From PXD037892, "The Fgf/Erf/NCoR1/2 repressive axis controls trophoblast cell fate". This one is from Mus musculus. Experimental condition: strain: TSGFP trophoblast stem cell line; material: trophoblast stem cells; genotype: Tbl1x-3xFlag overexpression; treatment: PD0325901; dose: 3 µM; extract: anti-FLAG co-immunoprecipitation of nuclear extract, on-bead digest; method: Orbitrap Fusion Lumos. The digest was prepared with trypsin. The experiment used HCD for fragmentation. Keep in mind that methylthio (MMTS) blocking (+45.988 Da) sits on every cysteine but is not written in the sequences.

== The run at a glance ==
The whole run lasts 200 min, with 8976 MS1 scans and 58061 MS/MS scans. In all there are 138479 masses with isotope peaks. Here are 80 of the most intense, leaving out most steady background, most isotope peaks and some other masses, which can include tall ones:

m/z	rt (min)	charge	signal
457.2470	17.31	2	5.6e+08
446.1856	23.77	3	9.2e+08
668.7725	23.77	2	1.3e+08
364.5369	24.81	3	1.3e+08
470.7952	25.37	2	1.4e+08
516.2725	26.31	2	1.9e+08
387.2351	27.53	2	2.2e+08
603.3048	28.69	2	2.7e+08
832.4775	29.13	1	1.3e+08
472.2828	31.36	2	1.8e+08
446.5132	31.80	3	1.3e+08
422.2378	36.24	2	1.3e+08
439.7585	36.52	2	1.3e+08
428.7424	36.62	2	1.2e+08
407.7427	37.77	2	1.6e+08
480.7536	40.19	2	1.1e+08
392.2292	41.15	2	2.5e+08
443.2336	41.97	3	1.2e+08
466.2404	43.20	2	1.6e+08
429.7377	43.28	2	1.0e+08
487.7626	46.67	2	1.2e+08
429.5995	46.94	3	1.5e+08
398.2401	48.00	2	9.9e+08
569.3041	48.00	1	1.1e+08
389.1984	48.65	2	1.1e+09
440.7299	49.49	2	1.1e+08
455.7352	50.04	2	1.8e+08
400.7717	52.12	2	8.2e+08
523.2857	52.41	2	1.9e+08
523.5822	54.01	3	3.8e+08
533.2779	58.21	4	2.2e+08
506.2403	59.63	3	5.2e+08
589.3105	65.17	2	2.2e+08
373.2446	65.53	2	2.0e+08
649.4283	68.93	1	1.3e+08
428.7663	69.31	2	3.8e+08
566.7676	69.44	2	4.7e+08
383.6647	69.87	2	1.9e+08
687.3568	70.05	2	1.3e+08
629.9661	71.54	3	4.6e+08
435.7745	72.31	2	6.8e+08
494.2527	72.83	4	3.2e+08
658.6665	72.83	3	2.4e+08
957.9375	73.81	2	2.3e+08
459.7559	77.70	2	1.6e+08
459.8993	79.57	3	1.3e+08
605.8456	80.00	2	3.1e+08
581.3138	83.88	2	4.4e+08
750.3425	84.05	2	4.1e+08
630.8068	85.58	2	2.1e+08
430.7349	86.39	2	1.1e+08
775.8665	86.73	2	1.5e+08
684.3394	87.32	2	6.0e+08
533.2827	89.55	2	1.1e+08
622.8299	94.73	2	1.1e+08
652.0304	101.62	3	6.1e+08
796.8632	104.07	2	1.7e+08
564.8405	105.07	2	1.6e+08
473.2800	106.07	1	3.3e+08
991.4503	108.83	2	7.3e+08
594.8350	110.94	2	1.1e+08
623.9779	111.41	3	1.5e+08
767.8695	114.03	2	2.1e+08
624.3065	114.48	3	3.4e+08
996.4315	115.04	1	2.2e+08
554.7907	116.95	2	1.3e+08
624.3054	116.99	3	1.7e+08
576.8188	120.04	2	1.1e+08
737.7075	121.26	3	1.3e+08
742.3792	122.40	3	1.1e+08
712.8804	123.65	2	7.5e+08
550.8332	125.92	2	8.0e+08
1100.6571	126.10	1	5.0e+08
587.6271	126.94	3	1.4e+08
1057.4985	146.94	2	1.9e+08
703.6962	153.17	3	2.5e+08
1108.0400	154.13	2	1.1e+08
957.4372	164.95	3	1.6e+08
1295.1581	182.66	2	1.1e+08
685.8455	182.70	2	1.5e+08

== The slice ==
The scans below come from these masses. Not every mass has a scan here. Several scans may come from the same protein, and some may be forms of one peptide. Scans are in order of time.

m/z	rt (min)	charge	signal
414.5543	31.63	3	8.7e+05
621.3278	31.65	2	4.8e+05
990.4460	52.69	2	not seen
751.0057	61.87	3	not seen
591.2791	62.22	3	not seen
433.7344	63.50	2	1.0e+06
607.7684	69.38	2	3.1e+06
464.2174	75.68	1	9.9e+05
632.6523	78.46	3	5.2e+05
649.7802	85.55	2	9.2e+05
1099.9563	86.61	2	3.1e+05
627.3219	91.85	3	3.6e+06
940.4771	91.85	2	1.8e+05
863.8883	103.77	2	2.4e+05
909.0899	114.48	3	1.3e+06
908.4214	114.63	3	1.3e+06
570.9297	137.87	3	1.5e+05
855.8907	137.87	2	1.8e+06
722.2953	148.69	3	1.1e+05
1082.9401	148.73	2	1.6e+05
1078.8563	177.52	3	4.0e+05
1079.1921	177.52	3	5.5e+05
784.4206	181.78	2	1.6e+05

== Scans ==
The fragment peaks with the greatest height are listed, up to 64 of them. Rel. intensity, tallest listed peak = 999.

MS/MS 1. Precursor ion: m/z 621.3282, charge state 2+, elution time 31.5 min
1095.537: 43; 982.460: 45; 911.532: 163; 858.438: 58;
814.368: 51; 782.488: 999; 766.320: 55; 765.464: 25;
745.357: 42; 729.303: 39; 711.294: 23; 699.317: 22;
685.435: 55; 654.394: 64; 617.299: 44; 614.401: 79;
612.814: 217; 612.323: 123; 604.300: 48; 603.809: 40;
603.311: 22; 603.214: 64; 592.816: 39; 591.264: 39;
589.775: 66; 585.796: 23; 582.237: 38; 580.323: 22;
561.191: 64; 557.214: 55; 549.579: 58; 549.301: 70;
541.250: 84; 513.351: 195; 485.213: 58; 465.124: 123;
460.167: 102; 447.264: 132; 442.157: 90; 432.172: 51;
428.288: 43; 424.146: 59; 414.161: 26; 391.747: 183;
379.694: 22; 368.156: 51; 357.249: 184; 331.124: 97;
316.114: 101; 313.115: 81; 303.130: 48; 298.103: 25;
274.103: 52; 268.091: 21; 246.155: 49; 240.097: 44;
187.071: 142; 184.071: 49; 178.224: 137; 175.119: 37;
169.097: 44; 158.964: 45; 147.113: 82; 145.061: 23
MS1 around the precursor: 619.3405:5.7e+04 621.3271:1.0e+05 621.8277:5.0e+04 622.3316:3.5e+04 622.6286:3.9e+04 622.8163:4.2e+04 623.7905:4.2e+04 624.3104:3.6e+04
Proposed sequence: GSGEEPATPLRK (confidence 99%)
Labelled peaks:
1095.537: 43 b(11); 982.460: 45 ?; 911.532: 163 y(8); 858.438: 58 ?;
814.368: 51 ?; 782.488: 999 y(7); 766.320: 55 ?; 765.464: 25 y(7)-NH3;
745.357: 42 ?; 729.303: 39 b(8); 711.294: 23 b(8)-H2O; 699.317: 22 ?;
685.435: 55 y(6); 654.394: 64 ?; 617.299: 44 ?; 614.401: 79 y(5);
612.814: 217 parent-NH3++; 612.323: 123 parent-H2O++; 604.300: 48 ?; 603.809: 40 ?;
603.311: 22 ?; 603.214: 64 ?; 592.816: 39 y(11)++; 591.264: 39 ?;
589.775: 66 ?; 585.796: 23 ?; 582.237: 38 ?; 580.323: 22 ?;
561.191: 64 ?; 557.214: 55 ?; 549.579: 58 ?; 549.301: 70 y(10)++;
541.250: 84 ?; 513.351: 195 y(4); 485.213: 58 ?; 465.124: 123 ?;
460.167: 102 b(5); 447.264: 132 y(8)-H2O++; 442.157: 90 b(5)-H2O; 432.172: 51 a(5);
428.288: 43 ?; 424.146: 59 ?; 414.161: 26 ?; 391.747: 183 y(7)++;
379.694: 22 ?; 368.156: 51 ?; 357.249: 184 ?; 331.124: 97 b(4);
316.114: 101 internal GEE; 313.115: 81 b(4)-H2O; 303.130: 48 a(4); 298.103: 25 internal GEE-H2O;
274.103: 52 internal SGE; 268.091: 21 ?; 246.155: 49 ?; 240.097: 44 ?;
187.071: 142 internal GE; 184.071: 49 b(3)-H2O; 178.224: 137 ?; 175.119: 37 ?;
169.097: 44 internal PA; 158.964: 45 ?; 147.113: 82 y(1); 145.061: 23 b(2)

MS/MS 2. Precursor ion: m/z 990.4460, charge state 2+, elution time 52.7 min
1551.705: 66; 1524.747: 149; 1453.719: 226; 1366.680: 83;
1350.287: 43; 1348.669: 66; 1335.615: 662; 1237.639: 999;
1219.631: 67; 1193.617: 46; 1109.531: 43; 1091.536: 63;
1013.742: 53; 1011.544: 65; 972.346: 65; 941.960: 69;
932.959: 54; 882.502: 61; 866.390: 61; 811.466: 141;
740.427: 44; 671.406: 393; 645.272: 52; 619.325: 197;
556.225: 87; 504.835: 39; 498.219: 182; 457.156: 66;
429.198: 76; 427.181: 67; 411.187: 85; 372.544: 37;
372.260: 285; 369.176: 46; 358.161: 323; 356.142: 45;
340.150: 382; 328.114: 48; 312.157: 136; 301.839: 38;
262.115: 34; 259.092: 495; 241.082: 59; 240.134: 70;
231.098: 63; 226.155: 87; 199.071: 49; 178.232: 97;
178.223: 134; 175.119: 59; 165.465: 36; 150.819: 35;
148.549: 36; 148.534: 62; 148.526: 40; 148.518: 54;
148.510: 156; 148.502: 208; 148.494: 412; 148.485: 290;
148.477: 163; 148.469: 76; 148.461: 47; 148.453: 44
Proposed sequence: EEVASEPEEAAS[Phospho]PTTPKK (confidence 98%)
Labelled peaks:
1551.705: 66 y(14); 1524.747: 149 y(15)-H3PO4; 1453.719: 226 y(14)-H3PO4; 1366.680: 83 y(13)-H3PO4;
1350.287: 43 ?; 1348.669: 66 ?; 1335.615: 662 y(12); 1237.639: 999 y(12)-H3PO4;
1219.631: 67 ?; 1193.617: 46 ?; 1109.531: 43 y(10); 1091.536: 63 ?;
1013.742: 53 ?; 1011.544: 65 y(10)-H3PO4; 972.346: 65 ?; 941.960: 69 ?;
932.959: 54 ?; 882.502: 61 y(9)-H3PO4; 866.390: 61 ?; 811.466: 141 y(8)-H3PO4;
740.427: 44 y(7)-H3PO4; 671.406: 393 y(6); 645.272: 52 b(6); 619.325: 197 y(12)-H3PO4++;
556.225: 87 ?; 504.835: 39 ?; 498.219: 182 b(5)-H2O; 457.156: 66 ?;
429.198: 76 b(4); 427.181: 67 internal PEEA; 411.187: 85 b(4)-H2O; 372.544: 37 ?;
372.260: 285 y(3); 369.176: 46 ?; 358.161: 323 b(3); 356.142: 45 internal EPE;
340.150: 382 b(3)-H2O; 328.114: 48 ?; 312.157: 136 ?; 301.839: 38 ?;
262.115: 34 ?; 259.092: 495 b(2); 241.082: 59 b(2)-H2O; 240.134: 70 ?;
231.098: 63 a(2); 226.155: 87 internal PK; 199.071: 49 ?; 178.232: 97 ?;
178.223: 134 ?; 175.119: 59 ?; 165.465: 36 ?; 150.819: 35 ?;
148.549: 36 ?; 148.534: 62 ?; 148.526: 40 ?; 148.518: 54 ?;
148.510: 156 ?; 148.502: 208 ?; 148.494: 412 ?; 148.485: 290 ?;
148.477: 163 ?; 148.469: 76 ?; 148.461: 47 ?; 148.453: 44 ?

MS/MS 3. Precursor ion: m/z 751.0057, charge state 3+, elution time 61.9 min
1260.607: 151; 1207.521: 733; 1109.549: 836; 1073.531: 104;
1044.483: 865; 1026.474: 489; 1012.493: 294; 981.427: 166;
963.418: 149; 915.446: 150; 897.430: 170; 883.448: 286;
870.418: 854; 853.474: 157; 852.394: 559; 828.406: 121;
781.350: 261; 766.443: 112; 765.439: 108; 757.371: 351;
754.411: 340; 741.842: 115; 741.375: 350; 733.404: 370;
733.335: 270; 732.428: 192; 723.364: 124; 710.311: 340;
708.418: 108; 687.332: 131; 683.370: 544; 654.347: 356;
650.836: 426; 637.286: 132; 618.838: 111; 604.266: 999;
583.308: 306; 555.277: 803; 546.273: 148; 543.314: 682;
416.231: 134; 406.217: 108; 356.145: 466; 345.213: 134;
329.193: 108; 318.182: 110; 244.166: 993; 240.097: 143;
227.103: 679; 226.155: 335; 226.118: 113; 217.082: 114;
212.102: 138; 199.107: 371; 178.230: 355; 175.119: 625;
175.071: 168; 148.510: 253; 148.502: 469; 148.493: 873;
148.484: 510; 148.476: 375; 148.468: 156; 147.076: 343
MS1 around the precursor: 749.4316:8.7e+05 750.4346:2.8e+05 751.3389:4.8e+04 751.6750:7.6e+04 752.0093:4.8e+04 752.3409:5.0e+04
Proposed sequence: SSPKEEVASEPEEAAS[Phospho]PTTPK (confidence 98%)
Labelled peaks:
1260.607: 151 ?; 1207.521: 733 y(11); 1109.549: 836 y(11)-H3PO4; 1073.531: 104 ?;
1044.483: 865 b(10); 1026.474: 489 b(10)-H2O; 1012.493: 294 y(10)-H3PO4; 981.427: 166 y(9);
963.418: 149 y(9)-H2O; 915.446: 150 b(9); 897.430: 170 b(9)-H2O; 883.448: 286 y(9)-H3PO4;
870.418: 854 ?; 853.474: 157 ?; 852.394: 559 ?; 828.406: 121 b(8);
781.350: 261 y(7); 766.443: 112 ?; 765.439: 108 ?; 757.371: 351 b(7);
754.411: 340 y(8)-H3PO4; 741.842: 115 ?; 741.375: 350 ?; 733.404: 370 ?;
733.335: 270 ?; 732.428: 192 ?; 723.364: 124 ?; 710.311: 340 y(6);
708.418: 108 ?; 687.332: 131 ?; 683.370: 544 y(7)-H3PO4; 654.347: 356 internal PKEEVA;
650.836: 426 ?; 637.286: 132 ?; 618.838: 111 ?; 604.266: 999 y(11)++;
583.308: 306 internal PKEEV; 555.277: 803 y(11)-H3PO4++; 546.273: 148 ?; 543.314: 682 y(5);
416.231: 134 ?; 406.217: 108 ?; 356.145: 466 internal EPE; 345.213: 134 y(3);
329.193: 108 ?; 318.182: 110 ?; 244.166: 993 y(2); 240.097: 143 ?;
227.103: 679 internal EP; 226.155: 335 y(2)-H2O; 226.118: 113 ?; 217.082: 114 internal SE;
212.102: 138 ?; 199.107: 371 internal PT; 178.230: 355 ?; 175.119: 625 ?;
175.071: 168 b(2); 148.510: 253 ?; 148.502: 469 ?; 148.493: 873 ?;
148.484: 510 ?; 148.476: 375 ?; 148.468: 156 ?; 147.076: 343 a(2)

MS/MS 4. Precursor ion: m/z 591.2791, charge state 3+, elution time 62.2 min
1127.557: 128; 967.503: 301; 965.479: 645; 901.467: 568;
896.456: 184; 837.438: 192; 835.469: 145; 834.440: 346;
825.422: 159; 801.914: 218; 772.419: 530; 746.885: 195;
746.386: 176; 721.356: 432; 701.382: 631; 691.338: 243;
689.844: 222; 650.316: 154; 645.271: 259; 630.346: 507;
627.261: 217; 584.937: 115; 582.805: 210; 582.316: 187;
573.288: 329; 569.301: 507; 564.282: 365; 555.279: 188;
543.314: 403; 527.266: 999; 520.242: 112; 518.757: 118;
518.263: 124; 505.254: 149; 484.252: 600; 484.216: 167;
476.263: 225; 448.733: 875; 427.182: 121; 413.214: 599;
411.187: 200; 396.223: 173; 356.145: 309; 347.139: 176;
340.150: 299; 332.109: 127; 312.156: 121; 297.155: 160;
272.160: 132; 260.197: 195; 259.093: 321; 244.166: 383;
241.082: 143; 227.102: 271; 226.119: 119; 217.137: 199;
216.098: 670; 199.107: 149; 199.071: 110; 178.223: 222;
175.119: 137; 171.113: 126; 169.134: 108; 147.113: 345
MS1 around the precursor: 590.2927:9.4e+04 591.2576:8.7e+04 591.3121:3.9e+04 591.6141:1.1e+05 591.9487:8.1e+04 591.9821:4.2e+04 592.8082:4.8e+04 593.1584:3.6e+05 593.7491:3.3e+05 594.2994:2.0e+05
Compared with scan 2, this peptide measures about 208.06 Da lighter. Shared peaks include scan 2's b(2) and b(6). Moved by the same mass: that scan's y(10) to 901.467 (y(9) here), y(12) to 1127.557 (y(11) here).
Proposed sequence: EEVASEPEEAASPTTPK (confidence 99%)
Labelled peaks:
1127.557: 128 y(11); 967.503: 301 ?; 965.479: 645 ?; 901.467: 568 y(9);
896.456: 184 ?; 837.438: 192 ?; 835.469: 145 ?; 834.440: 346 ?;
825.422: 159 ?; 801.914: 218 ?; 772.419: 530 y(8); 746.885: 195 ?;
746.386: 176 ?; 721.356: 432 ?; 701.382: 631 y(7); 691.338: 243 ?;
689.844: 222 ?; 650.316: 154 ?; 645.271: 259 b(6); 630.346: 507 y(6);
627.261: 217 b(6)-H2O; 584.937: 115 ?; 582.805: 210 ?; 582.316: 187 ?;
573.288: 329 ?; 569.301: 507 ?; 564.282: 365 y(11)++; 555.279: 188 y(11)-H2O++;
543.314: 403 y(5); 527.266: 999 ?; 520.242: 112 ?; 518.757: 118 ?;
518.263: 124 ?; 505.254: 149 y(15)+++; 484.252: 600 ?; 484.216: 167 ?;
476.263: 225 ?; 448.733: 875 ?; 427.182: 121 internal PEEA; 413.214: 599 ?;
411.187: 200 b(4)-H2O; 396.223: 173 ?; 356.145: 309 internal EPE; 347.139: 176 ?;
340.150: 299 b(3)-H2O; 332.109: 127 ?; 312.156: 121 ?; 297.155: 160 ?;
272.160: 132 y(5)++; 260.197: 195 ?; 259.093: 321 b(2); 244.166: 383 y(2);
241.082: 143 b(2)-H2O; 227.102: 271 ?; 226.119: 119 ?; 217.137: 199 ?;
216.098: 670 ?; 199.107: 149 ?; 199.071: 110 ?; 178.223: 222 ?;
175.119: 137 ?; 171.113: 126 ?; 169.134: 108 ?; 147.113: 345 y(1)

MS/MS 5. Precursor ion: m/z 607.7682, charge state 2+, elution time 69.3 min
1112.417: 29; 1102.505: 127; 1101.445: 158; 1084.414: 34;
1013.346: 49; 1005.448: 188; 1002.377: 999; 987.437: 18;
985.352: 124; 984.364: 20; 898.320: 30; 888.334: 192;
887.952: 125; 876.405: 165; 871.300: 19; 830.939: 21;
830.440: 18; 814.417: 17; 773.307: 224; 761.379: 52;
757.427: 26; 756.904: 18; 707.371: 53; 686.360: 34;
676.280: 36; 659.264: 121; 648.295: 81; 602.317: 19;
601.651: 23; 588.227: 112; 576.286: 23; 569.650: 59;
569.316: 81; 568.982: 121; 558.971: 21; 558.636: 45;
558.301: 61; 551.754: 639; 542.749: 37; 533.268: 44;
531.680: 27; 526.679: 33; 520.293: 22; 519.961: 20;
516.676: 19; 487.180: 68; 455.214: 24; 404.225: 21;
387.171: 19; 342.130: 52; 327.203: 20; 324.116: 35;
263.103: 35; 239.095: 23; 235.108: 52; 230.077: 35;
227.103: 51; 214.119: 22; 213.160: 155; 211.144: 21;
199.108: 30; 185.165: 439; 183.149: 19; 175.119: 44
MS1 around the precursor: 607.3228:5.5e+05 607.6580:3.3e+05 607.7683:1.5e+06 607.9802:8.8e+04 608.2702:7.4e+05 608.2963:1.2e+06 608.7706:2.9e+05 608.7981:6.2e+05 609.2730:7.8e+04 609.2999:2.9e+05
Proposed sequence: IVNDNATYCR (confidence 99%)
Labelled peaks:
1112.417: 29 ?; 1102.505: 127 ?; 1101.445: 158 y(9); 1084.414: 34 y(9)-NH3;
1013.346: 49 ?; 1005.448: 188 ?; 1002.377: 999 y(8); 987.437: 18 ?;
985.352: 124 y(8)-NH3; 984.364: 20 y(8)-H2O; 898.320: 30 ?; 888.334: 192 y(7);
887.952: 125 ?; 876.405: 165 ?; 871.300: 19 y(7)-NH3; 830.939: 21 ?;
830.440: 18 ?; 814.417: 17 ?; 773.307: 224 y(6); 761.379: 52 ?;
757.427: 26 ?; 756.904: 18 ?; 707.371: 53 ?; 686.360: 34 ?;
676.280: 36 ?; 659.264: 121 y(5); 648.295: 81 ?; 602.317: 19 ?;
601.651: 23 ?; 588.227: 112 y(4); 576.286: 23 ?; 569.650: 59 ?;
569.316: 81 ?; 568.982: 121 ?; 558.971: 21 ?; 558.636: 45 ?;
558.301: 61 ?; 551.754: 639 ?; 542.749: 37 ?; 533.268: 44 ?;
531.680: 27 ?; 526.679: 33 ?; 520.293: 22 ?; 519.961: 20 ?;
516.676: 19 ?; 487.180: 68 y(3); 455.214: 24 ?; 404.225: 21 ?;
387.171: 19 ?; 342.130: 52 ?; 327.203: 20 b(3); 324.116: 35 y(2);
263.103: 35 ?; 239.095: 23 ?; 235.108: 52 ?; 230.077: 35 internal ND;
227.103: 51 ?; 214.119: 22 internal VN; 213.160: 155 b(2); 211.144: 21 ?;
199.108: 30 ?; 185.165: 439 a(2); 183.149: 19 ?; 175.119: 44 y(1)
Looks chimeric with: IPEDLDETAGR/2 at m/z 608.30, with b(2) = 211.144 | y(4) = 404.225 | b(4) = 455.214 | y(5) = 533.268 | y(6) = 648.295 | y(7) = 761.379 | y(8) = 876.405 | y(9) = 1005.448 | y(10) = 1102.505

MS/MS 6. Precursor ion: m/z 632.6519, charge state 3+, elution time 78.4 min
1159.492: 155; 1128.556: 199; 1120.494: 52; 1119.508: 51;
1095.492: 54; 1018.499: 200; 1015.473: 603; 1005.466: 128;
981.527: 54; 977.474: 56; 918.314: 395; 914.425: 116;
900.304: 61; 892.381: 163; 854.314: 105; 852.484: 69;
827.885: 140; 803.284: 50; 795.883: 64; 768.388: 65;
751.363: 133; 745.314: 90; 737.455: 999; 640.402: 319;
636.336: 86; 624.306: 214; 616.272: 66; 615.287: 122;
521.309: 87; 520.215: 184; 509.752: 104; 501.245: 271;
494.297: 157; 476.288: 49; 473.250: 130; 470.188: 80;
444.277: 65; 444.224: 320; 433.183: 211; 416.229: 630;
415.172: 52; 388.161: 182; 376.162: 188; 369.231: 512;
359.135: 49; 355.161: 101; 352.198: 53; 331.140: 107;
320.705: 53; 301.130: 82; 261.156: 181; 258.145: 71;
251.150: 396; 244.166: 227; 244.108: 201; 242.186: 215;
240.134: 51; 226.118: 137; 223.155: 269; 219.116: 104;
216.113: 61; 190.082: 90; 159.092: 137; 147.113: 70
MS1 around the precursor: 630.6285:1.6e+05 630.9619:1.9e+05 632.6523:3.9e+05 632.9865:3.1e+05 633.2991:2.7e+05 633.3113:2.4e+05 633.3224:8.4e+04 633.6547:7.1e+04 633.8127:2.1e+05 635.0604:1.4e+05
Proposed sequence: LKPQEN[Deamidated]GM[Oxidation]EDPPVSLPK (confidence 70%); LKPQ[Deamidated]ENGM[Oxidation]EDPPVSLPK (confidence 15%)
Same sequence; the site is what is uncertain.
Labelled peaks (first sequence):
1159.492: 155 b(10); 1128.556: 199 y(10); 1120.494: 52 ?; 1119.508: 51 ?;
1095.492: 54 b(10)-CH4SO; 1018.499: 200 ?; 1015.473: 603 ?; 1005.466: 128 ?;
981.527: 54 y(9); 977.474: 56 ?; 918.314: 395 ?; 914.425: 116 ?;
900.304: 61 ?; 892.381: 163 ?; 854.314: 105 ?; 852.484: 69 y(8);
827.885: 140 y(15)++; 803.284: 50 ?; 795.883: 64 y(15)-CH4SO++; 768.388: 65 b(7);
751.363: 133 b(7)-NH3; 745.314: 90 ?; 737.455: 999 y(7); 640.402: 319 y(6);
636.336: 86 ?; 624.306: 214 ?; 616.272: 66 ?; 615.287: 122 ?;
521.309: 87 ?; 520.215: 184 ?; 509.752: 104 ?; 501.245: 271 ?;
494.297: 157 internal PPVSL; 476.288: 49 ?; 473.250: 130 ?; 470.188: 80 internal PQEN[Deamidated];
444.277: 65 y(4); 444.224: 320 ?; 433.183: 211 ?; 416.229: 630 ?;
415.172: 52 ?; 388.161: 182 ?; 376.162: 188 ?; 369.231: 512 y(7)++;
359.135: 49 ?; 355.161: 101 internal PQE; 352.198: 53 ?; 331.140: 107 ?;
320.705: 53 y(6)++; 301.130: 82 ?; 261.156: 181 ?; 258.145: 71 ?;
251.150: 396 ?; 244.166: 227 y(2); 244.108: 201 ?; 242.186: 215 b(2);
240.134: 51 ?; 226.118: 137 ?; 223.155: 269 ?; 219.116: 104 ?;
216.113: 61 ?; 190.082: 90 ?; 159.092: 137 ?; 147.113: 70 y(1)

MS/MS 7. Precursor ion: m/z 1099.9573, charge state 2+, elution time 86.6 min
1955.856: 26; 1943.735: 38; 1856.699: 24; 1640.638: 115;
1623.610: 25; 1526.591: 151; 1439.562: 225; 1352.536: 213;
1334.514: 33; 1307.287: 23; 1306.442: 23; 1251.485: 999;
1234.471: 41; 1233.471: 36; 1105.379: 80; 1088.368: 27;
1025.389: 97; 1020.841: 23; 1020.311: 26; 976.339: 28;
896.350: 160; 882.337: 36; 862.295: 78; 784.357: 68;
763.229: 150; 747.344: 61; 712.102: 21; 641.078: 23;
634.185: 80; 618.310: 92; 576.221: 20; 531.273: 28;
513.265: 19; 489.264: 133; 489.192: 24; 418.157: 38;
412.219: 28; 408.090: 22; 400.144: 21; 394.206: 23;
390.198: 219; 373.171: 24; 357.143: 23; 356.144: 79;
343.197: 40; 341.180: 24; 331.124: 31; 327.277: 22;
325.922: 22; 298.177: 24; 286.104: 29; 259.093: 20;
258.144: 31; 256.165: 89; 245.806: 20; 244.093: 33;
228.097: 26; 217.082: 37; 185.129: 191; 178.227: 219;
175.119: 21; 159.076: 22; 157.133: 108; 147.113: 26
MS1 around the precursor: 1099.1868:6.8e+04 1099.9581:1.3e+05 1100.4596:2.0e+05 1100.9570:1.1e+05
Proposed sequence: ALASSENSSTPEECEEVNEK (confidence 99%)
Labelled peaks:
1955.856: 26 ?; 1943.735: 38 y(17); 1856.699: 24 y(16); 1640.638: 115 y(14);
1623.610: 25 y(14)-NH3; 1526.591: 151 y(13); 1439.562: 225 y(12); 1352.536: 213 y(11);
1334.514: 33 y(11)-H2O; 1307.287: 23 ?; 1306.442: 23 ?; 1251.485: 999 y(10);
1234.471: 41 y(10)-NH3; 1233.471: 36 y(10)-H2O; 1105.379: 80 ?; 1088.368: 27 ?;
1025.389: 97 y(8); 1020.841: 23 ?; 1020.311: 26 ?; 976.339: 28 ?;
896.350: 160 y(7); 882.337: 36 ?; 862.295: 78 ?; 784.357: 68 ?;
763.229: 150 internal PEECEE; 747.344: 61 y(6); 712.102: 21 ?; 641.078: 23 ?;
634.185: 80 internal PEECE; 618.310: 92 y(5); 576.221: 20 ?; 531.273: 28 ?;
513.265: 19 ?; 489.264: 133 y(4); 489.192: 24 ?; 418.157: 38 internal SSEN;
412.219: 28 b(5)-H2O; 408.090: 22 internal EEC; 400.144: 21 ?; 394.206: 23 ?;
390.198: 219 y(3); 373.171: 24 y(3)-NH3; 357.143: 23 ?; 356.144: 79 internal PEE;
343.197: 40 b(4); 341.180: 24 ?; 331.124: 31 internal SEN; 327.277: 22 ?;
325.922: 22 ?; 298.177: 24 ?; 286.104: 29 ?; 259.093: 20 internal EE;
258.144: 31 y(2)-H2O; 256.165: 89 b(3); 245.806: 20 ?; 244.093: 33 internal EN;
228.097: 26 ?; 217.082: 37 internal SE; 185.129: 191 b(2); 178.227: 219 ?;
175.119: 21 ?; 159.076: 22 internal AS; 157.133: 108 a(2); 147.113: 26 y(1)

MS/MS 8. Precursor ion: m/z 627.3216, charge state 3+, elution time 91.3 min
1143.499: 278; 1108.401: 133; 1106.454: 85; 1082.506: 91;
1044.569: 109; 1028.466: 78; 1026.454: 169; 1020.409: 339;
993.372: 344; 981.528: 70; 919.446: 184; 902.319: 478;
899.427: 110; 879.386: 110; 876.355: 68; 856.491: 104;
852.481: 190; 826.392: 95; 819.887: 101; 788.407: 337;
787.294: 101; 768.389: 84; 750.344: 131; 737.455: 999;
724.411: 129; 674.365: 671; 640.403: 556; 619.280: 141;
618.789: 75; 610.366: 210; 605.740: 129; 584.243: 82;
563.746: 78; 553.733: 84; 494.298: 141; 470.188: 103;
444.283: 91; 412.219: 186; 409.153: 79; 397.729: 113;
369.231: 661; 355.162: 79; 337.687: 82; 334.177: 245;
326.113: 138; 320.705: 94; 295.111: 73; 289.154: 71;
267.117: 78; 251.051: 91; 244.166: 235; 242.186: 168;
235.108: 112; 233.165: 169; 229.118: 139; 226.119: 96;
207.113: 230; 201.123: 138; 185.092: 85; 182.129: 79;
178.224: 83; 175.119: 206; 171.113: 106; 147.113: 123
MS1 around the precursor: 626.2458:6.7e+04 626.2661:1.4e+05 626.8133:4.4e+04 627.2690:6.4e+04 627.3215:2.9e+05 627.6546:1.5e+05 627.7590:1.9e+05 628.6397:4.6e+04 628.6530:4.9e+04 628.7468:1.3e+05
Proposed sequence: LKPQEN[Deamidated]GMEDPPVSLPK (confidence 95%)
Labelled peaks:
1143.499: 278 b(10); 1108.401: 133 ?; 1106.454: 85 ?; 1082.506: 91 ?;
1044.569: 109 ?; 1028.466: 78 b(9); 1026.454: 169 ?; 1020.409: 339 ?;
993.372: 344 ?; 981.528: 70 y(9); 919.446: 184 ?; 902.319: 478 ?;
899.427: 110 b(8); 879.386: 110 ?; 876.355: 68 ?; 856.491: 104 ?;
852.481: 190 y(8); 826.392: 95 ?; 819.887: 101 y(15)++; 788.407: 337 ?;
787.294: 101 ?; 768.389: 84 b(7); 750.344: 131 ?; 737.455: 999 y(7);
724.411: 129 ?; 674.365: 671 ?; 640.403: 556 y(6); 619.280: 141 ?;
618.789: 75 ?; 610.366: 210 ?; 605.740: 129 ?; 584.243: 82 ?;
563.746: 78 ?; 553.733: 84 ?; 494.298: 141 internal PPVSL; 470.188: 103 internal PQEN[Deamidated];
444.283: 91 y(4); 412.219: 186 ?; 409.153: 79 ?; 397.729: 113 ?;
369.231: 661 y(7)++; 355.162: 79 internal PQE; 337.687: 82 ?; 334.177: 245 ?;
326.113: 138 ?; 320.705: 94 y(6)++; 295.111: 73 ?; 289.154: 71 ?;
267.117: 78 ?; 251.051: 91 ?; 244.166: 235 y(2); 242.186: 168 b(2);
235.108: 112 ?; 233.165: 169 ?; 229.118: 139 ?; 226.119: 96 ?;
207.113: 230 ?; 201.123: 138 ?; 185.092: 85 ?; 182.129: 79 ?;
178.224: 83 ?; 175.119: 206 ?; 171.113: 106 ?; 147.113: 123 y(1)

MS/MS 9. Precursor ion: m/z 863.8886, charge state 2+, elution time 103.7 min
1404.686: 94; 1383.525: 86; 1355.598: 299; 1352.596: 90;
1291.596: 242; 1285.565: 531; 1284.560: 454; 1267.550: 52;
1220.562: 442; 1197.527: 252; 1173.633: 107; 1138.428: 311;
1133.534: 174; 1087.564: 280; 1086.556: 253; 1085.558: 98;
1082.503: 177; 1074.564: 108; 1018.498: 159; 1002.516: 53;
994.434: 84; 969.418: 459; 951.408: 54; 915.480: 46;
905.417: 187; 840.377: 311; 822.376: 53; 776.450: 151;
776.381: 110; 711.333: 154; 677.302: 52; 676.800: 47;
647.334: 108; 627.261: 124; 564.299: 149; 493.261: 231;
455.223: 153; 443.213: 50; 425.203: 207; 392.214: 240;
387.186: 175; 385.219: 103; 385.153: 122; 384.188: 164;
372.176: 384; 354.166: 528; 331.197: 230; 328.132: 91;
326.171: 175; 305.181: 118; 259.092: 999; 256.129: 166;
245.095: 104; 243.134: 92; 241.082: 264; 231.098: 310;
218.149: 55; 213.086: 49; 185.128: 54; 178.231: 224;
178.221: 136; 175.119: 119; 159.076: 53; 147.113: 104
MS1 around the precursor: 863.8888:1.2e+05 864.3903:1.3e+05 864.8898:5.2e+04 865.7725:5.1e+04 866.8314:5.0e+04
Proposed sequence: EELASDLEEM[Oxidation]ATSSAK (confidence 99%)
Labelled peaks:
1404.686: 94 y(14)-CH4SO; 1383.525: 86 ?; 1355.598: 299 y(13); 1352.596: 90 ?;
1291.596: 242 y(13)-CH4SO; 1285.565: 531 y(12) 13C; 1284.560: 454 y(12); 1267.550: 52 ?;
1220.562: 442 y(12)-CH4SO; 1197.527: 252 y(11); 1173.633: 107 ?; 1138.428: 311 ?;
1133.534: 174 y(11)-CH4SO; 1087.564: 280 ?; 1086.556: 253 ?; 1085.558: 98 ?;
1082.503: 177 y(10); 1074.564: 108 ?; 1018.498: 159 y(10)-CH4SO; 1002.516: 53 ?;
994.434: 84 ?; 969.418: 459 y(9); 951.408: 54 y(9)-H2O; 915.480: 46 ?;
905.417: 187 y(9)-CH4SO; 840.377: 311 y(8); 822.376: 53 ?; 776.450: 151 ?;
776.381: 110 y(8)-CH4SO; 711.333: 154 y(7); 677.302: 52 ?; 676.800: 47 ?;
647.334: 108 y(7)-CH4SO; 627.261: 124 b(6)-H2O; 564.299: 149 y(6); 493.261: 231 y(5);
455.223: 153 ?; 443.213: 50 b(4); 425.203: 207 b(4)-H2O; 392.214: 240 y(4);
387.186: 175 internal LASD; 385.219: 103 ?; 385.153: 122 ?; 384.188: 164 ?;
372.176: 384 b(3); 354.166: 528 b(3)-H2O; 331.197: 230 ?; 328.132: 91 ?;
326.171: 175 ?; 305.181: 118 y(3); 259.092: 999 b(2); 256.129: 166 ?;
245.095: 104 ?; 243.134: 92 internal EL; 241.082: 264 b(2)-H2O; 231.098: 310 a(2);
218.149: 55 y(2); 213.086: 49 ?; 185.128: 54 internal LA; 178.231: 224 ?;
178.221: 136 ?; 175.119: 119 ?; 159.076: 53 internal AS; 147.113: 104 y(1)

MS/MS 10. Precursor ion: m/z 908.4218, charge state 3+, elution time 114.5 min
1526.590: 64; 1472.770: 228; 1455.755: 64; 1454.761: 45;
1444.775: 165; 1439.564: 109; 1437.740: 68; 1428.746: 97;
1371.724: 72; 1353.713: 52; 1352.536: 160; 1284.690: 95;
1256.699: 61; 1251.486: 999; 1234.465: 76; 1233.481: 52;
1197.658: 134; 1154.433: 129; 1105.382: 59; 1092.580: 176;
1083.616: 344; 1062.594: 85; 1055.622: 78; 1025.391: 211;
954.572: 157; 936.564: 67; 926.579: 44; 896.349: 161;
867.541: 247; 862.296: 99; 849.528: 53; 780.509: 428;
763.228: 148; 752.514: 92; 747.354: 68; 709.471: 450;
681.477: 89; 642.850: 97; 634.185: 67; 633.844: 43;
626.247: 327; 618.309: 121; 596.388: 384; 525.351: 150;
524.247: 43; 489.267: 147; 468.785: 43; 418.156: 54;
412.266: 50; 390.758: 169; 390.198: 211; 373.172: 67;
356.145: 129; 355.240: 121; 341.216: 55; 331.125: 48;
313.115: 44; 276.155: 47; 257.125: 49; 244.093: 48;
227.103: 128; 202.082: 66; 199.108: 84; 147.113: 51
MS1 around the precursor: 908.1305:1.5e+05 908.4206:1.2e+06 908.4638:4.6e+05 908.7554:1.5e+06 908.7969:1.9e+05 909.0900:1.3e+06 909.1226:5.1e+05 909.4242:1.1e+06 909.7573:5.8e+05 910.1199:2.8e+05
Against scan 7, this peptide measures about 524.34 Da heavier. Recurring here: scan 7's y(5), y(6), y(7), y(8), y(10), y(11), y(12) and y(13). Moved by the same mass: scan 7's b(2) to 709.471 (b(7) here), b(3) to 780.509 (b(8) here), b(4) to 867.541 (b(9) here).
Proposed sequence: RLAALALASSENSSTPEECEEVNEK (confidence 99%)
Labelled peaks:
1526.590: 64 y(13); 1472.770: 228 b(15); 1455.755: 64 b(15)-NH3; 1454.761: 45 b(15)-H2O;
1444.775: 165 a(15); 1439.564: 109 y(12); 1437.740: 68 ?; 1428.746: 97 ?;
1371.724: 72 b(14); 1353.713: 52 b(14)-H2O; 1352.536: 160 y(11); 1284.690: 95 b(13);
1256.699: 61 a(13); 1251.486: 999 y(10); 1234.465: 76 y(10)-NH3; 1233.481: 52 y(10)-H2O;
1197.658: 134 b(12); 1154.433: 129 y(9); 1105.382: 59 ?; 1092.580: 176 ?;
1083.616: 344 b(11); 1062.594: 85 ?; 1055.622: 78 a(11); 1025.391: 211 y(8);
954.572: 157 b(10); 936.564: 67 b(10)-H2O; 926.579: 44 a(10); 896.349: 161 y(7);
867.541: 247 b(9); 862.296: 99 ?; 849.528: 53 b(9)-H2O; 780.509: 428 b(8);
763.228: 148 internal PEECEE; 752.514: 92 a(8); 747.354: 68 y(6); 709.471: 450 b(7);
681.477: 89 a(7); 642.850: 97 b(13)++; 634.185: 67 internal PEECE; 633.844: 43 b(13)-H2O++;
626.247: 327 y(10)++; 618.309: 121 y(5); 596.388: 384 b(6); 525.351: 150 b(5);
524.247: 43 ?; 489.267: 147 y(4); 468.785: 43 b(10)-H2O++; 418.156: 54 internal SSEN;
412.266: 50 b(4); 390.758: 169 b(8)++; 390.198: 211 y(3); 373.172: 67 y(3)-NH3;
356.145: 129 internal PEE; 355.240: 121 b(7)++; 341.216: 55 ?; 331.125: 48 internal SEN;
313.115: 44 internal SEN-H2O; 276.155: 47 y(2); 257.125: 49 ?; 244.093: 48 internal EN;
227.103: 128 internal PE; 202.082: 66 internal NS; 199.108: 84 internal TP; 147.113: 51 y(1)

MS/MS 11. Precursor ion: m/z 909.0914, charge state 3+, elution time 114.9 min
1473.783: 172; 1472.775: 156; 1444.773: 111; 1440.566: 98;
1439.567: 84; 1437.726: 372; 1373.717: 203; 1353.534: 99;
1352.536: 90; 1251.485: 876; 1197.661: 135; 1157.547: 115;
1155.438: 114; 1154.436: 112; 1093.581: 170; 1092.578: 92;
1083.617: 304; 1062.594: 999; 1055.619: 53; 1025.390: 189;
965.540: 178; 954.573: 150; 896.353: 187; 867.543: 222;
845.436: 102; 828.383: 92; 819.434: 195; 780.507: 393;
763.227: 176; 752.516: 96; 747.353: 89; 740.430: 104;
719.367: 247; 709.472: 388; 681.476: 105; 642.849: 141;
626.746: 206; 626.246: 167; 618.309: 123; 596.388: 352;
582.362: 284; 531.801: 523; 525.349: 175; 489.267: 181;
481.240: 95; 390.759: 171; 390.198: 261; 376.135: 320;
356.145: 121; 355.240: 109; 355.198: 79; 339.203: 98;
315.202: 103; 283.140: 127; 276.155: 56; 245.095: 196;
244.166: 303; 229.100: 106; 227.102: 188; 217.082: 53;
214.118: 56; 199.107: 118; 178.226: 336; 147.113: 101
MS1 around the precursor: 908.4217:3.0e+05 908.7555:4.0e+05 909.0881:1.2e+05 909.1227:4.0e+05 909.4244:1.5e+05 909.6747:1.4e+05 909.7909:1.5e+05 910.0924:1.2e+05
Proposed sequence: RLAALALASSENSSTPEECEEVNEK isolated at M+2 (confidence 99%)
Labelled peaks:
1473.783: 172 b(15) 13C; 1472.775: 156 b(15); 1444.773: 111 a(15); 1440.566: 98 y(12) 13C;
1439.567: 84 y(12); 1437.726: 372 ?; 1373.717: 203 ?; 1353.534: 99 y(11) 13C;
1352.536: 90 y(11); 1251.485: 876 y(10); 1197.661: 135 b(12); 1157.547: 115 ?;
1155.438: 114 y(9) 13C; 1154.436: 112 y(9); 1093.581: 170 ?; 1092.578: 92 ?;
1083.617: 304 b(11); 1062.594: 999 ?; 1055.619: 53 a(11); 1025.390: 189 y(8);
965.540: 178 ?; 954.573: 150 b(10); 896.353: 187 y(7); 867.543: 222 b(9);
845.436: 102 ?; 828.383: 92 ?; 819.434: 195 ?; 780.507: 393 b(8);
763.227: 176 internal PEECEE; 752.516: 96 a(8); 747.353: 89 y(6); 740.430: 104 ?;
719.367: 247 ?; 709.472: 388 b(7); 681.476: 105 a(7); 642.849: 141 b(13)++;
626.746: 206 y(10)++ 13C; 626.246: 167 y(10)++; 618.309: 123 y(5); 596.388: 352 b(6);
582.362: 284 ?; 531.801: 523 ?; 525.349: 175 b(5); 489.267: 181 y(4);
481.240: 95 ?; 390.759: 171 b(8)++; 390.198: 261 y(3); 376.135: 320 ?;
356.145: 121 internal PEE; 355.240: 109 b(7)++; 355.198: 79 ?; 339.203: 98 ?;
315.202: 103 ?; 283.140: 127 ?; 276.155: 56 y(2); 245.095: 196 ?;
244.166: 303 ?; 229.100: 106 ?; 227.102: 188 internal PE; 217.082: 53 internal SE;
214.118: 56 internal VN; 199.107: 118 internal TP; 178.226: 336 ?; 147.113: 101 y(1)

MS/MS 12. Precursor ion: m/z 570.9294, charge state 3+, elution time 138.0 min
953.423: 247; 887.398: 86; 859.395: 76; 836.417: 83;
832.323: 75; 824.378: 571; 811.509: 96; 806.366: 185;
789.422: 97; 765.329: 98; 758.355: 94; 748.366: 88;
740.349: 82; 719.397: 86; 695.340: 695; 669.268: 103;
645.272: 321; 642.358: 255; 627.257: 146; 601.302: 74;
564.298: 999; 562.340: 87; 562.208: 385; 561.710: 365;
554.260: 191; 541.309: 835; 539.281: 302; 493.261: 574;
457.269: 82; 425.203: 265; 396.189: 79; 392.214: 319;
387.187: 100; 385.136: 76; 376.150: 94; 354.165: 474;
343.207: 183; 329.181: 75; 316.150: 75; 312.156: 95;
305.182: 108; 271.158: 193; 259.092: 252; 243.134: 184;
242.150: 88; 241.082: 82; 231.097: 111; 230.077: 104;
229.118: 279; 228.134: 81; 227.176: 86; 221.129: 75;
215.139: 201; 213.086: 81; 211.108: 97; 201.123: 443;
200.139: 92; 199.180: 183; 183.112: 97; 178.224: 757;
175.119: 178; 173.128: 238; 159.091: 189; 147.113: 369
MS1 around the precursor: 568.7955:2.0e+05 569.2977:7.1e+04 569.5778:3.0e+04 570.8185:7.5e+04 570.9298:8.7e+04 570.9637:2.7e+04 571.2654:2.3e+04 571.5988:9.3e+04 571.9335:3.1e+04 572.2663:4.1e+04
Compared with scan 9, the neutral mass is about 16.00 Da lighter. The peaks in common include that scan's b(2), y(1), y(3), y(4), y(5) and y(6). Moved by the same mass: that scan's y(7) to 695.340, y(8) to 824.378, y(9) to 953.423.
Proposed sequence: EELASDLEEMATSSAK (confidence 99%)
Labelled peaks:
953.423: 247 y(9); 887.398: 86 b(8); 859.395: 76 ?; 836.417: 83 ?;
832.323: 75 ?; 824.378: 571 y(8); 811.509: 96 ?; 806.366: 185 y(8)-H2O;
789.422: 97 ?; 765.329: 98 ?; 758.355: 94 b(7); 748.366: 88 ?;
740.349: 82 b(7)-H2O; 719.397: 86 ?; 695.340: 695 y(7); 669.268: 103 ?;
645.272: 321 b(6); 642.358: 255 ?; 627.257: 146 b(6)-H2O; 601.302: 74 ?;
564.298: 999 y(6); 562.340: 87 ?; 562.208: 385 ?; 561.710: 365 ?;
554.260: 191 ?; 541.309: 835 ?; 539.281: 302 ?; 493.261: 574 y(5);
457.269: 82 ?; 425.203: 265 b(4)-H2O; 396.189: 79 ?; 392.214: 319 y(4);
387.187: 100 internal LASD; 385.136: 76 ?; 376.150: 94 ?; 354.165: 474 b(3)-H2O;
343.207: 183 ?; 329.181: 75 ?; 316.150: 75 ?; 312.156: 95 ?;
305.182: 108 y(3); 271.158: 193 ?; 259.092: 252 b(2); 243.134: 184 internal EL;
242.150: 88 ?; 241.082: 82 b(2)-H2O; 231.097: 111 a(2); 230.077: 104 ?;
229.118: 279 ?; 228.134: 81 ?; 227.176: 86 ?; 221.129: 75 ?;
215.139: 201 internal EL-CO; 213.086: 81 ?; 211.108: 97 ?; 201.123: 443 y(2)-NH3;
200.139: 92 y(2)-H2O; 199.180: 183 ?; 183.112: 97 ?; 178.224: 757 ?;
175.119: 178 ?; 173.128: 238 ?; 159.091: 189 ?; 147.113: 369 y(1)
Looks chimeric with: VESLESLYFTPTPAR/3 at m/z 570.63, with y(1) = 175.119 | b(2) = 229.118 | b(3) = 316.150 | y(3) = 343.207 | y(5) = 541.309 | y(6) = 642.358 | y(7) = 789.422

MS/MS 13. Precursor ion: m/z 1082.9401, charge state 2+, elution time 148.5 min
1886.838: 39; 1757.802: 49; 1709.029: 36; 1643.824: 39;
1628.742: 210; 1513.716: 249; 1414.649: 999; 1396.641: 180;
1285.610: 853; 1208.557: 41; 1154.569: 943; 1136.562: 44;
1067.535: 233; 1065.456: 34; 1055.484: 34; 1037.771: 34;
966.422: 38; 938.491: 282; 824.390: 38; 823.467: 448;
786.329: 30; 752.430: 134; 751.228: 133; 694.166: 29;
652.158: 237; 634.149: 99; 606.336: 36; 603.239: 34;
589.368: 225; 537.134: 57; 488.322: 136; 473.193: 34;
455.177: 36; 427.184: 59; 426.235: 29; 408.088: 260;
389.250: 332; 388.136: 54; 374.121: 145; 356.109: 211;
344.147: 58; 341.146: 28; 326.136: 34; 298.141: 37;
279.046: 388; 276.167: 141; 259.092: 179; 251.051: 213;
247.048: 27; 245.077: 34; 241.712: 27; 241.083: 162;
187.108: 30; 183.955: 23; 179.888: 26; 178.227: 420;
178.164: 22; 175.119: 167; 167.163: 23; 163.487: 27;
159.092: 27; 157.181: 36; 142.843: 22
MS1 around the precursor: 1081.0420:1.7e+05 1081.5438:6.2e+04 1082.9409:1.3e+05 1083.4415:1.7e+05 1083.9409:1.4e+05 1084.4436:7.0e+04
Proposed sequence: CEEEDVEMSEDAYTVLTR (confidence 99%)
Labelled peaks:
1886.838: 39 y(16); 1757.802: 49 y(15); 1709.029: 36 ?; 1643.824: 39 ?;
1628.742: 210 y(14); 1513.716: 249 y(13); 1414.649: 999 y(12); 1396.641: 180 y(12)-H2O;
1285.610: 853 y(11); 1208.557: 41 ?; 1154.569: 943 y(10); 1136.562: 44 y(10)-H2O;
1067.535: 233 y(9); 1065.456: 34 ?; 1055.484: 34 ?; 1037.771: 34 ?;
966.422: 38 ?; 938.491: 282 y(8); 824.390: 38 ?; 823.467: 448 y(7);
786.329: 30 ?; 752.430: 134 y(6); 751.228: 133 b(6); 694.166: 29 ?;
652.158: 237 b(5); 634.149: 99 b(5)-H2O; 606.336: 36 ?; 603.239: 34 ?;
589.368: 225 y(5); 537.134: 57 b(4); 488.322: 136 y(4); 473.193: 34 ?;
455.177: 36 ?; 427.184: 59 ?; 426.235: 29 ?; 408.088: 260 b(3);
389.250: 332 y(3); 388.136: 54 internal EEE; 374.121: 145 internal EED; 356.109: 211 internal EED-H2O;
344.147: 58 internal EDV; 341.146: 28 ?; 326.136: 34 internal EDV-H2O; 298.141: 37 ?;
279.046: 388 b(2); 276.167: 141 y(2); 259.092: 179 internal EE; 251.051: 213 a(2);
247.048: 27 ?; 245.077: 34 internal ED; 241.712: 27 ?; 241.083: 162 internal EE-H2O;
187.108: 30 ?; 183.955: 23 ?; 179.888: 26 ?; 178.227: 420 ?;
178.164: 22 ?; 175.119: 167 y(1); 167.163: 23 ?; 163.487: 27 ?;
159.092: 27 ?; 157.181: 36 ?; 142.843: 22 ?

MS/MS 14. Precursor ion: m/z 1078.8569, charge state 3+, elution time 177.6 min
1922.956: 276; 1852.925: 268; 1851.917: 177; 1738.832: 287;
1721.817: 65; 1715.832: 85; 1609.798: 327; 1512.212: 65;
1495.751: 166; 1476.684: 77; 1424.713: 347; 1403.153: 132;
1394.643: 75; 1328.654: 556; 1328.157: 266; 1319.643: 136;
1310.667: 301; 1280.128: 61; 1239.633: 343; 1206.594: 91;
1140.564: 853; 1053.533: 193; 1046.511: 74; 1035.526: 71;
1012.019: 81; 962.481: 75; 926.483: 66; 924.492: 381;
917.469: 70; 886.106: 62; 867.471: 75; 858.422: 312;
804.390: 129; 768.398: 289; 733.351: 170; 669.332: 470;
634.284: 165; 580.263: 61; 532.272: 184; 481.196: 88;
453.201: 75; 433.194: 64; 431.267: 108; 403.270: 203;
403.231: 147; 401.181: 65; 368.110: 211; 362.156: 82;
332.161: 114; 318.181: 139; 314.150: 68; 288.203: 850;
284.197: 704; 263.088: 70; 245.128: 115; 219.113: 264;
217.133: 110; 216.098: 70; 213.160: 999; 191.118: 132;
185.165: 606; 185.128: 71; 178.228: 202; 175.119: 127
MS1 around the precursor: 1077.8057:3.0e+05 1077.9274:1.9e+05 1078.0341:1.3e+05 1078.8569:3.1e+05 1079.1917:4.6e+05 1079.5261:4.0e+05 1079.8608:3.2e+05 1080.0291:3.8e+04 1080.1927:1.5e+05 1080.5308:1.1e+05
Proposed sequence: LVAFCPFSSSQVALENANAVSEGVVHEDLR (confidence 99%)
Labelled peaks:
1922.956: 276 y(18); 1852.925: 268 y(17) 13C; 1851.917: 177 y(17); 1738.832: 287 y(16);
1721.817: 65 b(16)-H2O; 1715.832: 85 ?; 1609.798: 327 y(15); 1512.212: 65 ?;
1495.751: 166 y(14); 1476.684: 77 ?; 1424.713: 347 y(13); 1403.153: 132 ?;
1394.643: 75 ?; 1328.654: 556 y(25)++ 13C; 1328.157: 266 y(25)++; 1319.643: 136 y(25)-NH3++;
1310.667: 301 y(12); 1280.128: 61 ?; 1239.633: 343 y(11); 1206.594: 91 ?;
1140.564: 853 y(10); 1053.533: 193 y(9); 1046.511: 74 ?; 1035.526: 71 y(9)-H2O;
1012.019: 81 ?; 962.481: 75 ?; 926.483: 66 ?; 924.492: 381 y(8);
917.469: 70 ?; 886.106: 62 ?; 867.471: 75 y(7); 858.422: 312 ?;
804.390: 129 ?; 768.398: 289 y(6); 733.351: 170 ?; 669.332: 470 y(5);
634.284: 165 internal PFSSSQ; 580.263: 61 b(5); 532.272: 184 y(4); 481.196: 88 ?;
453.201: 75 ?; 433.194: 64 ?; 431.267: 108 b(4); 403.270: 203 a(4);
403.231: 147 y(3); 401.181: 65 ?; 368.110: 211 internal AFC; 362.156: 82 ?;
332.161: 114 internal PFS; 318.181: 139 internal VAF; 314.150: 68 internal PFS-H2O; 288.203: 850 y(2);
284.197: 704 b(3); 263.088: 70 ?; 245.128: 115 internal PF; 219.113: 264 internal AF;
217.133: 110 internal PF-CO; 216.098: 70 internal SQ; 213.160: 999 b(2); 191.118: 132 internal AF-CO;
185.165: 606 a(2); 185.128: 71 internal AL; 178.228: 202 ?; 175.119: 127 y(1)

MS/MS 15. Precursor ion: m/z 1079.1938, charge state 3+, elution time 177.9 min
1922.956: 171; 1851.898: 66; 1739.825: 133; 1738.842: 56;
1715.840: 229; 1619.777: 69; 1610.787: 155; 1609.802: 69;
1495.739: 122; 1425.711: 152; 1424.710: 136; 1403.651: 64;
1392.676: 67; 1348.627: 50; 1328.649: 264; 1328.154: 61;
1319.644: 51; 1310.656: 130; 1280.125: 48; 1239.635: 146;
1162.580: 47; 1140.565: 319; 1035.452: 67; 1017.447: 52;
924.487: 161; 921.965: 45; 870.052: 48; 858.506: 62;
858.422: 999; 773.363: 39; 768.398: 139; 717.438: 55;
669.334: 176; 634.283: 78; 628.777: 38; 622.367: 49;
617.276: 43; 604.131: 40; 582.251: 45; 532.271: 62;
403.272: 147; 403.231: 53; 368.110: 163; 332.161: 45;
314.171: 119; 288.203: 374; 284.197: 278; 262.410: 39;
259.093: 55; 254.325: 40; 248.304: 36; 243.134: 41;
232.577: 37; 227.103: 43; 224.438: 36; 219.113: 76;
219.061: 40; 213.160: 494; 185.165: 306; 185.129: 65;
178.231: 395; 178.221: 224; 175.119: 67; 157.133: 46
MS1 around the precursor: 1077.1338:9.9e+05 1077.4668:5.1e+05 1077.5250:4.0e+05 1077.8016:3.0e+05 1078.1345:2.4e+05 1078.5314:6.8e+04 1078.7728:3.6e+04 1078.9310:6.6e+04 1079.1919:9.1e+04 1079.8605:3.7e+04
Proposed sequence: LVAFCPFSSSQVALENANAVSEGVVHEDLR isolated at M+1 (confidence 99%)
Labelled peaks:
1922.956: 171 y(18); 1851.898: 66 y(17); 1739.825: 133 b(16); 1738.842: 56 y(16);
1715.840: 229 ?; 1619.777: 69 ?; 1610.787: 155 ?; 1609.802: 69 y(15);
1495.739: 122 y(14); 1425.711: 152 y(13) 13C; 1424.710: 136 y(13); 1403.651: 64 ?;
1392.676: 67 ?; 1348.627: 50 ?; 1328.649: 264 y(25)++ 13C; 1328.154: 61 y(25)++;
1319.644: 51 y(25)-NH3++; 1310.656: 130 y(12); 1280.125: 48 ?; 1239.635: 146 y(11);
1162.580: 47 y(22)++; 1140.565: 319 y(10); 1035.452: 67 ?; 1017.447: 52 ?;
924.487: 161 y(8); 921.965: 45 ?; 870.052: 48 ?; 858.506: 62 ?;
858.422: 999 ?; 773.363: 39 ?; 768.398: 139 y(6); 717.438: 55 ?;
669.334: 176 y(5); 634.283: 78 internal PFSSSQ; 628.777: 38 ?; 622.367: 49 ?;
617.276: 43 ?; 604.131: 40 ?; 582.251: 45 ?; 532.271: 62 y(4);
403.272: 147 ?; 403.231: 53 y(3); 368.110: 163 internal AFC; 332.161: 45 internal PFS;
314.171: 119 internal ALE; 288.203: 374 y(2); 284.197: 278 b(3); 262.410: 39 ?;
259.093: 55 ?; 254.325: 40 ?; 248.304: 36 ?; 243.134: 41 internal LE;
232.577: 37 ?; 227.103: 43 ?; 224.438: 36 ?; 219.113: 76 internal AF;
219.061: 40 ?; 213.160: 494 b(2); 185.165: 306 a(2); 185.129: 65 internal AL;
178.231: 395 ?; 178.221: 224 ?; 175.119: 67 y(1); 157.133: 46 internal AL-CO

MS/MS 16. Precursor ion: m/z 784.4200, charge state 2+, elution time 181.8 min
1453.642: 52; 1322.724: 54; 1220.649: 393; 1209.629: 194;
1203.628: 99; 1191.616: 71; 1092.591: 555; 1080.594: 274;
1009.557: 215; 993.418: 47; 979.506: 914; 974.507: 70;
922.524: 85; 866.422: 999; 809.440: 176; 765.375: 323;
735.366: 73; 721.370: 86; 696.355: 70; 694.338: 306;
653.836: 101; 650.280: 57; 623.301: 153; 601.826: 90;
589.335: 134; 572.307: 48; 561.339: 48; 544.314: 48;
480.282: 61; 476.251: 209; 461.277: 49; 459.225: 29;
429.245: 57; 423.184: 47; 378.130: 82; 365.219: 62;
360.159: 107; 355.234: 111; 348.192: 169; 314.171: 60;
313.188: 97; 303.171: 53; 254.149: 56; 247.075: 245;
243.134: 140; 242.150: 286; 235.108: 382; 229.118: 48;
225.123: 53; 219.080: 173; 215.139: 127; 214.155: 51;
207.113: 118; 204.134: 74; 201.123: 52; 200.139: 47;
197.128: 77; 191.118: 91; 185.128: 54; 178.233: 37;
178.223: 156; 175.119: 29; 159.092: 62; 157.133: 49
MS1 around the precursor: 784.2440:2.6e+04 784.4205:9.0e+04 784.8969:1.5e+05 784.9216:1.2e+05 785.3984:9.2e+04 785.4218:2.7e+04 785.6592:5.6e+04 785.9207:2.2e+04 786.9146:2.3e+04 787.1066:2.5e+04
Proposed sequence: YAIQLITAASLVCR (confidence 99%)
Labelled peaks:
1453.642: 52 ?; 1322.724: 54 ?; 1220.649: 393 y(11); 1209.629: 194 ?;
1203.628: 99 y(11)-NH3; 1191.616: 71 ?; 1092.591: 555 y(10); 1080.594: 274 ?;
1009.557: 215 ?; 993.418: 47 ?; 979.506: 914 y(9); 974.507: 70 ?;
922.524: 85 ?; 866.422: 999 y(8); 809.440: 176 ?; 765.375: 323 y(7);
735.366: 73 ?; 721.370: 86 ?; 696.355: 70 ?; 694.338: 306 y(6);
653.836: 101 ?; 650.280: 57 ?; 623.301: 153 y(5); 601.826: 90 y(11)-H2O++;
589.335: 134 b(5); 572.307: 48 b(5)-NH3; 561.339: 48 a(5); 544.314: 48 ?;
480.282: 61 ?; 476.251: 209 b(4); 461.277: 49 ?; 459.225: 29 b(4)-NH3;
429.245: 57 ?; 423.184: 47 y(3); 378.130: 82 ?; 365.219: 62 ?;
360.159: 107 ?; 355.234: 111 internal IQL; 348.192: 169 b(3); 314.171: 60 ?;
313.188: 97 internal AIQ; 303.171: 53 ?; 254.149: 56 ?; 247.075: 245 ?;
243.134: 140 ?; 242.150: 286 internal IQ; 235.108: 382 b(2); 229.118: 48 ?;
225.123: 53 ?; 219.080: 173 ?; 215.139: 127 internal IT; 214.155: 51 internal IQ-CO;
207.113: 118 a(2); 204.134: 74 ?; 201.123: 52 internal SL; 200.139: 47 ?;
197.128: 77 internal IT-H2O; 191.118: 91 ?; 185.128: 54 internal AI; 178.233: 37 ?;
178.223: 156 ?; 175.119: 29 y(1); 159.092: 62 ?; 157.133: 49 internal AI-CO
Looks chimeric with: DMLEASILDTYLGK/2 at m/z 784.90, with y(2) = 204.134 | b(2) = 247.075 | b(3) = 360.159 | y(4) = 480.282 | y(6) = 696.355 | y(7) = 809.440 | y(8) = 922.524 | y(9) = 1009.557 | y(10) = 1080.594 | y(11) = 1209.629 | y(12) = 1322.724

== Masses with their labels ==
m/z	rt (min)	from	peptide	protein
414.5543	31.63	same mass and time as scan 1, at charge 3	GSGEEPATPLRK	a variant or close relative of Rangap1
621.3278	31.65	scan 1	GSGEEPATPLRK	a variant or close relative of Rangap1
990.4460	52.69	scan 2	EEVASEPEEAAS[Phospho]PTTPKK	Nop56
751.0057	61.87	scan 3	SSPKEEVASEPEEAAS[Phospho]PTTPK	Nop56
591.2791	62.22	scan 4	EEVASEPEEAASPTTPK	Nop56
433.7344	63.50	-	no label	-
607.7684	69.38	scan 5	IVNDNATYCR	Nop56
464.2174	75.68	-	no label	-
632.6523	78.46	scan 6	LKPQEN[Deamidated]GM[Oxidation]EDPPVSLPK (site uncertain)	Nop56
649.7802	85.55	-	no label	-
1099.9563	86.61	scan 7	ALASSENSSTPEECEEVNEK	Nop56
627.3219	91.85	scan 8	LKPQEN[Deamidated]GMEDPPVSLPK	Nop56
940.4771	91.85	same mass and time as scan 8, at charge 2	LKPQEN[Deamidated]GMEDPPVSLPK	Nop56
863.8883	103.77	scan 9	EELASDLEEM[Oxidation]ATSSAK	Nop56
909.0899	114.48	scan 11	RLAALALASSENSSTPEECEEVNEK isolated at M+2	Nop56
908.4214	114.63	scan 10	RLAALALASSENSSTPEECEEVNEK	Nop56
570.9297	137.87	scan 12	EELASDLEEMATSSAK	Nop56
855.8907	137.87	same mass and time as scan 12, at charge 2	EELASDLEEMATSSAK	Nop56
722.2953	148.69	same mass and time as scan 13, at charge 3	CEEEDVEMSEDAYTVLTR	Ruvbl2
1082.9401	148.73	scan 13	CEEEDVEMSEDAYTVLTR	Ruvbl2
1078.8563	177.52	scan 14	LVAFCPFSSSQVALENANAVSEGVVHEDLR	Nop56
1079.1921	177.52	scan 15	LVAFCPFSSSQVALENANAVSEGVVHEDLR isolated at M+1	Nop56
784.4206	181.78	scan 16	YAIQLITAASLVCR	Ruvbl2

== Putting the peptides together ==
- Scans 2, 3, 4, 5, 6, 7, 8, 9, 10, 11, 12, 14 and 15: 9 peptides of Nucleolar protein 56 (Nop56, Q9D6Z1). These scans cover residues 48-77, 203-212, 453-477, 484-500, 509-524 and 528-549 of its 580 residues.
- Scans 13 and 16: 2 peptides of RuvB-like 2 (Ruvbl2, Q9WTM5). These scans cover residues 375-392 and 401-414 of its 463 residues.